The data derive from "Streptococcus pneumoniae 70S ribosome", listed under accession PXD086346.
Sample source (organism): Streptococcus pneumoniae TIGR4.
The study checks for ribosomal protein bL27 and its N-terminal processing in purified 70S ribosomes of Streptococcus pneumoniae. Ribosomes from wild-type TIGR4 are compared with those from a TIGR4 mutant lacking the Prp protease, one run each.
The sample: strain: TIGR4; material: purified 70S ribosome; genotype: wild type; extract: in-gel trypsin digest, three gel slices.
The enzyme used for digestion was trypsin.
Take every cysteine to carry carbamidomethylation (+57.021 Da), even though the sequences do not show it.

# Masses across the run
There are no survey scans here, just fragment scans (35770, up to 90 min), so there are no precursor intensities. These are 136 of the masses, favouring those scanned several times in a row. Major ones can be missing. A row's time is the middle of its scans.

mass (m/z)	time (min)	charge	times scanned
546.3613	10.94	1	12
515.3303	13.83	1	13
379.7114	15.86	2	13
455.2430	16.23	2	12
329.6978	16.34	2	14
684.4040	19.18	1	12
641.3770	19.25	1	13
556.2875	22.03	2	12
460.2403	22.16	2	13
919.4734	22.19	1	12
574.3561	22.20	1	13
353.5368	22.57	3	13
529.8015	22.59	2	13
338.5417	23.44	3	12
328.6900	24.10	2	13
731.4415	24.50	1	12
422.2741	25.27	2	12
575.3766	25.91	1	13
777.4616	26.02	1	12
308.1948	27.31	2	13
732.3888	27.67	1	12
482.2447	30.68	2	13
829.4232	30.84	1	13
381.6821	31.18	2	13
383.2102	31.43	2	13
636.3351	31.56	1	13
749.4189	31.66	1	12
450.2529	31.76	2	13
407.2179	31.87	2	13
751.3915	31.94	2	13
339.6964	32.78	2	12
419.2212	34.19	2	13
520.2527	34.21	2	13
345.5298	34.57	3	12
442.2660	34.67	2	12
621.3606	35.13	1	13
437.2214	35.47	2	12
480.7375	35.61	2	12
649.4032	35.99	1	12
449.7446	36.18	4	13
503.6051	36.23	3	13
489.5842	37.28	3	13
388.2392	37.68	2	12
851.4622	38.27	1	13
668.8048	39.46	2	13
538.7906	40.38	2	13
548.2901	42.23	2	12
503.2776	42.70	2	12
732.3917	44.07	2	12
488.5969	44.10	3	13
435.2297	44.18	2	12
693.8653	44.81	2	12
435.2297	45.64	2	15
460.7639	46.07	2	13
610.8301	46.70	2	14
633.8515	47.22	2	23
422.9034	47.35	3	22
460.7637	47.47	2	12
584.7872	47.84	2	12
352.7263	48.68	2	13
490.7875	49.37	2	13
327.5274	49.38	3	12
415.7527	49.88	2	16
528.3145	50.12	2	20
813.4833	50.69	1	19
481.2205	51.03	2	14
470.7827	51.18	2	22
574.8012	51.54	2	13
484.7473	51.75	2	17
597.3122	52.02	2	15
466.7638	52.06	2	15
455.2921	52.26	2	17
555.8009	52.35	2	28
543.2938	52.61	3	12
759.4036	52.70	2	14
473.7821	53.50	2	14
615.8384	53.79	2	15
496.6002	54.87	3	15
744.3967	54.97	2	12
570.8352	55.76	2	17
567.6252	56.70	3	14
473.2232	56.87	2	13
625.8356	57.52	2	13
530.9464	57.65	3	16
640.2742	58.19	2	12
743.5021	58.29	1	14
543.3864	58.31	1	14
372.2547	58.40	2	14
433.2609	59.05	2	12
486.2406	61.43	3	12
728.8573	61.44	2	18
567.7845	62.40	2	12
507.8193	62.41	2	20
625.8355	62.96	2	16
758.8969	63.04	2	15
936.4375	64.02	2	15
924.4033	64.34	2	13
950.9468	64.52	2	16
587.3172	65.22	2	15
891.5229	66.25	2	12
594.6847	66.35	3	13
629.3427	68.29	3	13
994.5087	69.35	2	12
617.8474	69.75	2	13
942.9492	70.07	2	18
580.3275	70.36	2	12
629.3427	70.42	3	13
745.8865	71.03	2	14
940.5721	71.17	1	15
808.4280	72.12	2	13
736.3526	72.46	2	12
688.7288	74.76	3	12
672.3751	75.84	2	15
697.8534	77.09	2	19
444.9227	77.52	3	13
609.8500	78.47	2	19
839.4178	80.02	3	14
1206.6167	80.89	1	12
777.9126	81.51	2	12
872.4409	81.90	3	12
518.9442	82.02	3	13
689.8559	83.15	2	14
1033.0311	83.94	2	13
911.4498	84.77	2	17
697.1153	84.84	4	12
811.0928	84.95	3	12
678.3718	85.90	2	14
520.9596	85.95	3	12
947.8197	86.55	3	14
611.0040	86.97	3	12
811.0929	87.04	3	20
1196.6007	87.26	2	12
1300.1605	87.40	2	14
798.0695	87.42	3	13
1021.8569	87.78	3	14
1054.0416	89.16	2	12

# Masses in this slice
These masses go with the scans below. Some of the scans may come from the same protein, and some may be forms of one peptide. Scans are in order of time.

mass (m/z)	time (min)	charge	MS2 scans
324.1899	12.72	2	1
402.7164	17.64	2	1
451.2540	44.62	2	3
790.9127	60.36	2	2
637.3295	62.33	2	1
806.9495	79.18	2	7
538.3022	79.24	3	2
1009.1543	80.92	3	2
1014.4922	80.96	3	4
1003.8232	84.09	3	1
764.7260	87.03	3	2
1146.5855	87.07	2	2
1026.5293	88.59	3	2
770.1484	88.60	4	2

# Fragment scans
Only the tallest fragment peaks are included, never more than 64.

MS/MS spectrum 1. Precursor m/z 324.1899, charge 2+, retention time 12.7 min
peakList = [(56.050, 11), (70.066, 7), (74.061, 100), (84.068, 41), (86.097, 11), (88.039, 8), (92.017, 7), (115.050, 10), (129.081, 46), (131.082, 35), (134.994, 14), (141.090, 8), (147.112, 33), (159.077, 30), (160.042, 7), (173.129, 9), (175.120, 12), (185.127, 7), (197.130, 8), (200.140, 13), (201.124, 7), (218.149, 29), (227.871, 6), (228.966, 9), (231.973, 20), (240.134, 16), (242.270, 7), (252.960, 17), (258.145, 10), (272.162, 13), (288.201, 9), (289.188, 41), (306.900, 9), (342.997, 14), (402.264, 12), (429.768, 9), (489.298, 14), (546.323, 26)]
Candidate peptides:
* TGSLAAK | 99%
Marked peaks:
  147.112 y1
  218.149 y2
  289.188 y3
  402.264 y4
  489.298 y5
  546.323 y6
  159.077 b2
  200.140 y2-H2O
  201.124 y2-NH3
  272.162 y3-NH3
  74.061 a1
  131.082 a2
  185.127 internal LA
  240.134 internal GSL-H2O
  258.145 internal GSL
  86.097 L/I immonium

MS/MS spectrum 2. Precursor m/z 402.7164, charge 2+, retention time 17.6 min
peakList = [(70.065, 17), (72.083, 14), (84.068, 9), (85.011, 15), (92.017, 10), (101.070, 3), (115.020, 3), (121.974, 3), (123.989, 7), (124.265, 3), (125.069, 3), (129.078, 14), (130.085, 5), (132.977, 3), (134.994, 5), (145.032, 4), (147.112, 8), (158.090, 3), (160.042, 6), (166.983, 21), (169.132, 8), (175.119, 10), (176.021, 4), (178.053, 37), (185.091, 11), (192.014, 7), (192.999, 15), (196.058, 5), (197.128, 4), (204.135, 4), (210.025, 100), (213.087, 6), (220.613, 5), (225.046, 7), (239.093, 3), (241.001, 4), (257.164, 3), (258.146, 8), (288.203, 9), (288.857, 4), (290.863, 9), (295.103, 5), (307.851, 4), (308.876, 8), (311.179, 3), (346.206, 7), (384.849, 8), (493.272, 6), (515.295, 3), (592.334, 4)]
Candidate peptides:
* DPVFAQK | 95%
Marked peaks:
  147.112 y1
  346.206 y3
  493.272 y4
  592.334 y5
  213.087 b2
  130.085 y1-NH3
  258.146 y2-NH3
  185.091 a2
  70.065 P immonium
  72.083 V immonium
  101.070 Q immonium

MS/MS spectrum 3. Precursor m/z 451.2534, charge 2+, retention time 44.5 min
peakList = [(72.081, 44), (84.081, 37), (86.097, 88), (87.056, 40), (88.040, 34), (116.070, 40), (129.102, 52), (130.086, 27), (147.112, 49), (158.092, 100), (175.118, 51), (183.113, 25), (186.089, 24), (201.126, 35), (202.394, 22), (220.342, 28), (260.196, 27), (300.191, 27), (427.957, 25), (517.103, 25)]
Candidate peptides: none found

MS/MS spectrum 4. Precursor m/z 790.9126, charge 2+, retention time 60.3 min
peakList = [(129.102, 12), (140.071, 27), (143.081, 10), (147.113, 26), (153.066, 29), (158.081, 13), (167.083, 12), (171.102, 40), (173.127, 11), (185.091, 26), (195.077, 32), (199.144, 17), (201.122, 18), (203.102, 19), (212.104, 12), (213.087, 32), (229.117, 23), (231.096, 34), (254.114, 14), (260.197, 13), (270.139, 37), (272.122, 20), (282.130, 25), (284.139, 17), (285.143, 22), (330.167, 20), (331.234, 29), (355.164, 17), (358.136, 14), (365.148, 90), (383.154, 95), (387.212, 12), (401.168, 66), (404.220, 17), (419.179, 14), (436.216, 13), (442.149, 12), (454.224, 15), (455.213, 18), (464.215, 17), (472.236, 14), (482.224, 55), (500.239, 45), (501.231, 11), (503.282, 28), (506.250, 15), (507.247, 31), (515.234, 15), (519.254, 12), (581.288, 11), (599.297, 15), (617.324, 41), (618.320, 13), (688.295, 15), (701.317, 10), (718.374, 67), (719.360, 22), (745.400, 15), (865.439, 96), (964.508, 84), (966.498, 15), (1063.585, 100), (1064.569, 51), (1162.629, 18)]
Candidate peptides:
* ETSTVVVFTNGDAIK | 99%
Marked peaks:
  147.113 y1
  260.197 y2
  331.234 y3
  503.282 y5
  718.374 y7
  865.439 y8
  1063.585 y10
  1162.629 y11
  231.096 b2
  419.179 b4
  617.324 b6
  964.508 b9
  129.102 y1-H2O
  213.087 b2-H2O
  401.168 b4-H2O
  500.239 b5-H2O
  599.297 b6-H2O
  203.102 a2
  173.127 internal TV-CO
  199.144 internal VV
  201.122 internal TV
  358.136 internal NGDA

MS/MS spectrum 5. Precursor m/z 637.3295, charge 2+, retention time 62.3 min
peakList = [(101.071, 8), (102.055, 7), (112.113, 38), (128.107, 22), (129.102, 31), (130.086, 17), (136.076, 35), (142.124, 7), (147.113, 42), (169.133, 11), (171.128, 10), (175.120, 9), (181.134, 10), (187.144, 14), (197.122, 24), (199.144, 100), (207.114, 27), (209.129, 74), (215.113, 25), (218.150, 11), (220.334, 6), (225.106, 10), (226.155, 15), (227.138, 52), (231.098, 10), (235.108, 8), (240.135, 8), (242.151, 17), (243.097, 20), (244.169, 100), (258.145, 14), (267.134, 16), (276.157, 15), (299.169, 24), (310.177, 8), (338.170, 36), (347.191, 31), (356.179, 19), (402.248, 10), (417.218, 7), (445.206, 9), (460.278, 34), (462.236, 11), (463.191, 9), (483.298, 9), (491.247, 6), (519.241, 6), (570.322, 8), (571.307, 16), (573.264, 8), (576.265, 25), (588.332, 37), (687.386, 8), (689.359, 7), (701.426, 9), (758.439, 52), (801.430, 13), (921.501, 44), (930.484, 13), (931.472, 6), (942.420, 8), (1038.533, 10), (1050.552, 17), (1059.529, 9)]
Candidate peptides:
* LTEENVWNIR | 90%
Marked peaks:
  175.120 y1
  402.248 y3
  588.332 y4
  801.430 y6
  930.484 y7
  1059.529 y8
  571.307 y4-NH3
  187.144 a2
  102.055 E immonium

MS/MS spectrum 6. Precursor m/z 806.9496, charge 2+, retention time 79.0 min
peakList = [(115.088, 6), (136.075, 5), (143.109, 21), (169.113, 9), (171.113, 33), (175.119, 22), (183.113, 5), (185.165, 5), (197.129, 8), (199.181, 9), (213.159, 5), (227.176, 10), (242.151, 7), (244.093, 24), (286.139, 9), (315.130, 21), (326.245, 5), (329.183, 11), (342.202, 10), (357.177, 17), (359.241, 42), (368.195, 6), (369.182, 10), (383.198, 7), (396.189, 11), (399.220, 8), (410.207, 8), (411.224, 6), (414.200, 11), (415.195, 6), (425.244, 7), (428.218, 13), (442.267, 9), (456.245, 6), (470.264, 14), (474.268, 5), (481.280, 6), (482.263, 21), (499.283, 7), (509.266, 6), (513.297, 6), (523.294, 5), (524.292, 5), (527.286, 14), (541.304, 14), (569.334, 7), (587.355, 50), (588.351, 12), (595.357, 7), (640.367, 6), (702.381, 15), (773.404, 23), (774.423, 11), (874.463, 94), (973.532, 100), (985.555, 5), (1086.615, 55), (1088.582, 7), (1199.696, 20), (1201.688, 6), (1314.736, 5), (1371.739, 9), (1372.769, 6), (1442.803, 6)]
Candidate peptides:
* VAAGDLLVTADLDAIR | 99%
Marked peaks:
  175.119 y1
  359.241 y3
  474.268 y4
  587.355 y5
  702.381 y6
  773.404 y7
  874.463 y8
  973.532 y9
  1086.615 y10
  1199.696 y11
  1314.736 y12
  1371.739 y13
  1442.803 y14
  171.113 b2
  242.151 b3
  414.200 b5
  527.286 b6
  640.367 b7
  569.334 y5-H2O
  396.189 b5-H2O
  509.266 b6-H2O
  185.165 internal LV-CO
  199.181 internal LL-CO
  213.159 internal LV
  227.176 internal LL
  244.093 internal AGD
  286.139 internal GDL
  315.130 internal AAGD
  326.245 internal LLV
  342.202 internal DLL
  357.177 internal AGDL

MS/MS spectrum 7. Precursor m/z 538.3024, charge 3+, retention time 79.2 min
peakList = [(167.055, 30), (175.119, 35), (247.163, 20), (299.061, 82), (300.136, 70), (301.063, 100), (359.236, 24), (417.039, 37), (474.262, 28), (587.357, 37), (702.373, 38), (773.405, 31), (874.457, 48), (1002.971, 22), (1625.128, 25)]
The same neutral mass as scan 6, in a different charge state and at about the same time. The peaks in common include scan 6's y1, y3, y4, y5, y6, y7 and y8.
Candidate peptides:
* VAAGDLLVTADLDAIR | 90%
Marked peaks:
  175.119 y1
  359.236 y3
  474.262 y4
  587.357 y5
  702.373 y6
  773.405 y7
  874.457 y8

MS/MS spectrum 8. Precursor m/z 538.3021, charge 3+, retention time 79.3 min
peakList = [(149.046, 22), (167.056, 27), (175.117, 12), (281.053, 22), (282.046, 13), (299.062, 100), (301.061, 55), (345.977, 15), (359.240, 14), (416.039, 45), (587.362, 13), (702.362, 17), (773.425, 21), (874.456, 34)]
The same neutral mass as scan 6, in a different charge state and at about the same time. The peaks in common include that scan's y1, y3, y5 and y8.
Candidate peptides:
* VAAGDLLVTADLDAIR | 90%
Marked peaks:
  175.117 y1
  359.240 y3
  587.362 y5
  773.425 y7
  874.456 y8

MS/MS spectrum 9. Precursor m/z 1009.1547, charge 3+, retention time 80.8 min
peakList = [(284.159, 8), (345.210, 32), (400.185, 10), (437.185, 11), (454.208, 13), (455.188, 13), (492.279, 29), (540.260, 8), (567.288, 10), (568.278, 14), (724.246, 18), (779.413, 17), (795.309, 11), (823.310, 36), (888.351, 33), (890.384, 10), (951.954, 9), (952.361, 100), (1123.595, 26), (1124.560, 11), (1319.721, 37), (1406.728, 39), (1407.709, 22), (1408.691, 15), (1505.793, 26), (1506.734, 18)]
Candidate peptides:
* MM[Oxidation]GDGFAVEPANGNIVSPVSGTVSSIFPTK | 35%
* M[Oxidation]MGDGFAVEPANGNIVSPVSGTVSSIFPTK | 25%
Marked peaks for the first candidate:
  345.210 y3
  492.279 y4
  779.413 y7
  1123.595 y11
  1319.721 y13
  1406.728 y14
  1505.793 y15
  284.159 internal VSP
  567.288 internal PANGNI

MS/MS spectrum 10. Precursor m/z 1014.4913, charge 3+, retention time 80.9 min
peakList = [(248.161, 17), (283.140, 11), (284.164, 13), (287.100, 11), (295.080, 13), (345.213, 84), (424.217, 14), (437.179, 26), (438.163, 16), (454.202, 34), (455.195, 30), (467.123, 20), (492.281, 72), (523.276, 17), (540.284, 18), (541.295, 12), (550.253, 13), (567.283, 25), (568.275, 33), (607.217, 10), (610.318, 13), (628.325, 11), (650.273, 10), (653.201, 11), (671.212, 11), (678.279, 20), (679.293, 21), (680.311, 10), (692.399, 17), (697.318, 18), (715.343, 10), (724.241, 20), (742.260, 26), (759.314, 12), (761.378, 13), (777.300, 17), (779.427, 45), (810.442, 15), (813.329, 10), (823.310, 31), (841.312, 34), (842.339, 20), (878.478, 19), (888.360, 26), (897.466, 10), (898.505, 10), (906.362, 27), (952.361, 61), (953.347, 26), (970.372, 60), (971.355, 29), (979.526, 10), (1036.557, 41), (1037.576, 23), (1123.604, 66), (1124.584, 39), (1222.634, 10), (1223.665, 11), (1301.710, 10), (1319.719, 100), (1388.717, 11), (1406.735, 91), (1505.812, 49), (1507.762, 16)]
Candidate peptides:
* M[Oxidation]M[Oxidation]GDGFAVEPANGNIVSPVSGTVSSIFPTK | 99%
Marked peaks:
  248.161 y2
  345.213 y3
  492.281 y4
  692.399 y6
  779.427 y7
  979.526 y9
  1036.557 y10
  1123.604 y11
  1319.719 y13
  1406.735 y14
  1505.812 y15
  897.466 y27^3+
  295.080 b2
  467.123 b4
  671.212 b6
  742.260 b7
  841.312 b8
  970.372 b9
  1301.710 y13-H2O
  1388.717 y14-H2O
  607.217 b6-CH4SO
  653.201 b6-H2O
  724.241 b7-H2O
  823.310 b8-H2O
  906.362 b9-CH4SO
  952.361 b9-H2O
  813.329 a8
  283.140 internal PAN
  454.202 internal PANGN
  541.295 internal PVSGTV

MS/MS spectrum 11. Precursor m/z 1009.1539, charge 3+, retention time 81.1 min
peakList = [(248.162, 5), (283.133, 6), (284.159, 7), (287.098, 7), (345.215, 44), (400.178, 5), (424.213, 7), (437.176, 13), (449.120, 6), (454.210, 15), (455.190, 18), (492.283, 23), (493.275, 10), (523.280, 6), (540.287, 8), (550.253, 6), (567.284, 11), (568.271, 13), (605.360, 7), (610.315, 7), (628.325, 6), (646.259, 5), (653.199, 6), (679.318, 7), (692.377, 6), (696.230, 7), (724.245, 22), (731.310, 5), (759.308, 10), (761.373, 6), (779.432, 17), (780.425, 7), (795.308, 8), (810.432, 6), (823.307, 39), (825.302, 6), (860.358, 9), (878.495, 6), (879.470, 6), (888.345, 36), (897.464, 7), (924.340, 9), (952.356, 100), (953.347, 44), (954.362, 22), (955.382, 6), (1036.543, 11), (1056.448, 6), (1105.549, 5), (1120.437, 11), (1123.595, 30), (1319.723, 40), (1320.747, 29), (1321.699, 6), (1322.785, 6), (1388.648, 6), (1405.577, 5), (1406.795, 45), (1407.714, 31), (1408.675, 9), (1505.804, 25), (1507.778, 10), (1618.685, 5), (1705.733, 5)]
Relative to scan 10, the neutral mass is about 16.01 Da lighter. The peaks in common include that scan's y2, y3, y4, y7, y11, y13, y15 and y27^3+. Shifted by that mass: that scan's b9 to 954.362.
Candidate peptides:
* MM[Oxidation]GDGFAVEPANGNIVSPVSGTVSSIFPTK | 80%
* M[Oxidation]MGDGFAVEPANGNIVSPVSGTVSSIFPTK | 10%
Marked peaks for the first candidate:
  248.162 y2
  345.215 y3
  492.283 y4
  605.360 y5
  779.432 y7
  878.495 y8
  1123.595 y11
  1319.723 y13
  1505.804 y15
  1036.543 y21^2+
  897.464 y27^3+
  954.362 b9
  284.159 internal VSP
  567.284 internal PANGNI

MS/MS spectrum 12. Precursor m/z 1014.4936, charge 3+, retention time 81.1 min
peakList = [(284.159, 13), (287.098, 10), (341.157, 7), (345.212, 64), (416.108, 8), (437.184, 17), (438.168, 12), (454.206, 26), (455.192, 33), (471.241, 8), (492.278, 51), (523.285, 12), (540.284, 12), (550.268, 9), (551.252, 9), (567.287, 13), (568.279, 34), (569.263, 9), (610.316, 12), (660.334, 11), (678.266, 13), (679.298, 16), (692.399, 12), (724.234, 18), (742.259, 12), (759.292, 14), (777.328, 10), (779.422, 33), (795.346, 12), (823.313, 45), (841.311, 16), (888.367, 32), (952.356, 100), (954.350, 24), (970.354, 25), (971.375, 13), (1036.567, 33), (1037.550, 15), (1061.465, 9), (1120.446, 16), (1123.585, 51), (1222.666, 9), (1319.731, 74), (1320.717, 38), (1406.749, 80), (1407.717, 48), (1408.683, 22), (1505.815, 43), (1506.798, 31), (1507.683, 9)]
The same precursor as scan 10 and at about the same time. Shared peaks include that scan's y4, y6, y7, y10, y11, y13, y14 and y15.
Candidate peptides:
* M[Oxidation]M[Oxidation]GDGFAVEPANGNIVSPVSGTVSSIFPTK | 90%
Marked peaks:
  345.212 y3
  492.278 y4
  692.399 y6
  779.422 y7
  1036.567 y10
  1123.585 y11
  1222.666 y12
  1319.731 y13
  1406.749 y14
  1505.815 y15
  742.259 b7
  841.311 b8
  970.354 b9
  724.234 b7-H2O
  823.313 b8-H2O
  952.356 b9-H2O
  1120.446 b11-H2O
  284.159 internal VSP
  454.206 internal PANGN
  567.287 internal PANGNI

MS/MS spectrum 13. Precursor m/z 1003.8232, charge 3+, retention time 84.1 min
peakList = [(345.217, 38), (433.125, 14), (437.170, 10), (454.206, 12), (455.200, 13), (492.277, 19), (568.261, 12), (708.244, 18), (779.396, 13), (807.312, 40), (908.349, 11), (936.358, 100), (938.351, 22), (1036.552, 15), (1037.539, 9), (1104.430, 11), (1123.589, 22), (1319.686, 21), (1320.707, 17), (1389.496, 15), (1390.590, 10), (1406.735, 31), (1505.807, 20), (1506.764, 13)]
Compared with scan 10, the neutral mass is about 32.00 Da lighter. Recurring here: that scan's y4, y10, y11, y14 and y15.
Candidate peptides:
* MMGDGFAVEPANGNIVSPVSGTVSSIFPTK | 60%
Marked peaks:
  492.277 y4
  1036.552 y10
  1123.589 y11
  1406.735 y14
  1505.807 y15

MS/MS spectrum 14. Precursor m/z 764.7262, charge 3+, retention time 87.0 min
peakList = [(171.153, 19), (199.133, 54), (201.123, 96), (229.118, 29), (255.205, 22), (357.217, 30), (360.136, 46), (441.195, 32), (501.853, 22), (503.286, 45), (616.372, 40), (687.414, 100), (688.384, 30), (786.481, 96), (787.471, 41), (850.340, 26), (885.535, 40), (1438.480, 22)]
Candidate peptides:
* DLTEEVYSVADGQVVALEQVK | 90%
Marked peaks:
  503.286 y4
  616.372 y5
  687.414 y6
  786.481 y7
  885.535 y8
  229.118 b2
  357.217 y3-NH3
  441.195 b4-H2O
  201.123 a2

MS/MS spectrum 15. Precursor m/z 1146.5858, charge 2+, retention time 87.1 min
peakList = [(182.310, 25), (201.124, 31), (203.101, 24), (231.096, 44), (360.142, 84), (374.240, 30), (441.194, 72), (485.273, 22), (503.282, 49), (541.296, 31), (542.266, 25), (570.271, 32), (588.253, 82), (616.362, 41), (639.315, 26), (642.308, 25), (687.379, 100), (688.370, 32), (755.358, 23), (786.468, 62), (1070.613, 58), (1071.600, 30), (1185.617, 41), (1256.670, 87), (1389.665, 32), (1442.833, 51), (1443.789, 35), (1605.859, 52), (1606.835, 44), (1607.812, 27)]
Same neutral mass as scan 14, at another charge and at about the same time. Shared peaks include scan 14's y4, y5 and y7.
Candidate peptides:
* DLTEEVYSVADGQVVALEQVK | 90%
Marked peaks:
  374.240 y3
  503.282 y4
  616.362 y5
  786.468 y7
  1070.613 y10
  1256.670 y12
  1605.859 y15
  588.253 b5
  485.273 y4-H2O
  441.194 b4-H2O
  201.124 a2
  203.101 internal TE-CO
  231.096 internal TE
  360.142 internal TEE

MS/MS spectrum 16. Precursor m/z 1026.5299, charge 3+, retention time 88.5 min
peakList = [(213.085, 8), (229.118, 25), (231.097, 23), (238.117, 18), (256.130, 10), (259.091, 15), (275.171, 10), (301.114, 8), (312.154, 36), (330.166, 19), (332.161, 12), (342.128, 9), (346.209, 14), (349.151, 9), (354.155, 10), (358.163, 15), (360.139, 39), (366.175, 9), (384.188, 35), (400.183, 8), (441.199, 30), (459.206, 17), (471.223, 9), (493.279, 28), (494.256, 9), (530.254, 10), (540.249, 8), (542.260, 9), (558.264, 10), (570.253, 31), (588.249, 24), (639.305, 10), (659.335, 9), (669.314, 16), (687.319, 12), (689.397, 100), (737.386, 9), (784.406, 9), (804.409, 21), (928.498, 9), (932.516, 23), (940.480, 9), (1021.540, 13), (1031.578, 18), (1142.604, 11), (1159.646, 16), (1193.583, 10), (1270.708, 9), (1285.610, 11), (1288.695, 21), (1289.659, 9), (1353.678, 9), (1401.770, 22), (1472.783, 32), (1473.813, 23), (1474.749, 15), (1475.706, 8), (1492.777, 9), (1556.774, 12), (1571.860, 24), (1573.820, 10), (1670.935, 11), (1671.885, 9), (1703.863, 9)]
Relative to scan 15, the neutral mass is about 785.41 Da heavier. Recurring here: that scan's b5. Shifted by that mass: scan 15's y3 to 1159.646 (y10 here), y4 to 1288.695 (y11 here), y5 to 1401.770 (y12 here), y7 to 1571.860 (y14 here).
Candidate peptides:
* DLTEEVYSVADGQVVALEQVKDPVFAQK | 99%
Marked peaks:
  275.171 y2
  346.209 y3
  493.279 y4
  689.397 y6
  804.409 y7
  932.516 y8
  1031.578 y9
  1159.646 y10
  1288.695 y11
  1401.770 y12
  1472.783 y13
  1571.860 y14
  1670.935 y15
  1021.540 y19^2+
  229.118 b2
  330.166 b3
  459.206 b4
  588.249 b5
  687.319 b6
  1142.604 y10-NH3
  312.154 b3-H2O
  441.199 b4-H2O
  669.314 b6-H2O
  213.085 internal DP
  231.097 internal TE
  259.091 internal EE
  301.114 internal DGQ
  342.128 internal TEE-H2O
  358.163 internal EEV
  360.139 internal TEE
  400.183 internal DGQV

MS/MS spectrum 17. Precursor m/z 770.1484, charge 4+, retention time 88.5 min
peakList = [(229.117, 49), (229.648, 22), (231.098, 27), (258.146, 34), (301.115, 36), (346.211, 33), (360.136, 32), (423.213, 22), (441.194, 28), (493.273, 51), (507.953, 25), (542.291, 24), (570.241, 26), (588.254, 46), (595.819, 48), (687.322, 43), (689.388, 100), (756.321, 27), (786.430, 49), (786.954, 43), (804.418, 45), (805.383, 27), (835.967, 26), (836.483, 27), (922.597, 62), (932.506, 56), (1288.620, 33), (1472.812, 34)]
Same neutral mass as scan 16, in a different charge state and at about the same time. Recurring here: that scan's b5, b6, y3, y4, y6, y7, y8 and y13.
Candidate peptides:
* DLTEEVYSVADGQVVALEQVKDPVFAQK | 90%
Marked peaks:
  346.211 y3
  493.273 y4
  689.388 y6
  804.418 y7
  932.506 y8
  1472.812 y13
  786.430 y14^2+
  835.967 y15^2+
  229.117 b2
  588.254 b5
  687.322 b6
  258.146 y2-NH3
  441.194 b4-H2O
  570.241 b5-H2O
  231.098 internal TE
  360.136 internal TEE

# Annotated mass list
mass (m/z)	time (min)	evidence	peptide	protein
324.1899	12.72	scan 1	TGSLAAK	exp5
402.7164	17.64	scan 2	DPVFAQK	exp5
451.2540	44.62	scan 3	unknown	-
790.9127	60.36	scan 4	ETSTVVVFTNGDAIK	exp5
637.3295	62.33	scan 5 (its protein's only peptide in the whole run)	LTEENVWNIR	ecfA1 (rests on one peptide)
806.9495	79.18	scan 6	VAAGDLLVTADLDAIR	exp5
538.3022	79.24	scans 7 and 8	VAAGDLLVTADLDAIR	exp5
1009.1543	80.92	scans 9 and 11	MM[Oxidation]GDGFAVEPANGNIVSPVSGTVSSIFPTK (site uncertain)	exp5
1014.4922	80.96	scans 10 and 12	M[Oxidation]M[Oxidation]GDGFAVEPANGNIVSPVSGTVSSIFPTK	exp5
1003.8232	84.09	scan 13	MMGDGFAVEPANGNIVSPVSGTVSSIFPTK (uncertain)	exp5, if the peptide is right
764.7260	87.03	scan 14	DLTEEVYSVADGQVVALEQVK	exp5
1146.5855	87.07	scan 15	DLTEEVYSVADGQVVALEQVK	exp5
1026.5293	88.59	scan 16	DLTEEVYSVADGQVVALEQVKDPVFAQK	exp5
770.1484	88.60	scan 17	DLTEEVYSVADGQVVALEQVKDPVFAQK	exp5

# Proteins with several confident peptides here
- Scans 1, 2, 4, 6, 7, 8, 10, 11, 12, 14, 15, 16 and 17: 7 peptides of PTS system glucose-specific EIICBA component (exp5, P35595). These scans cover residues 575-632, 671-686, 691-705 and 712-718 of its 726 residues. Scans 9 and 13 may belong here too.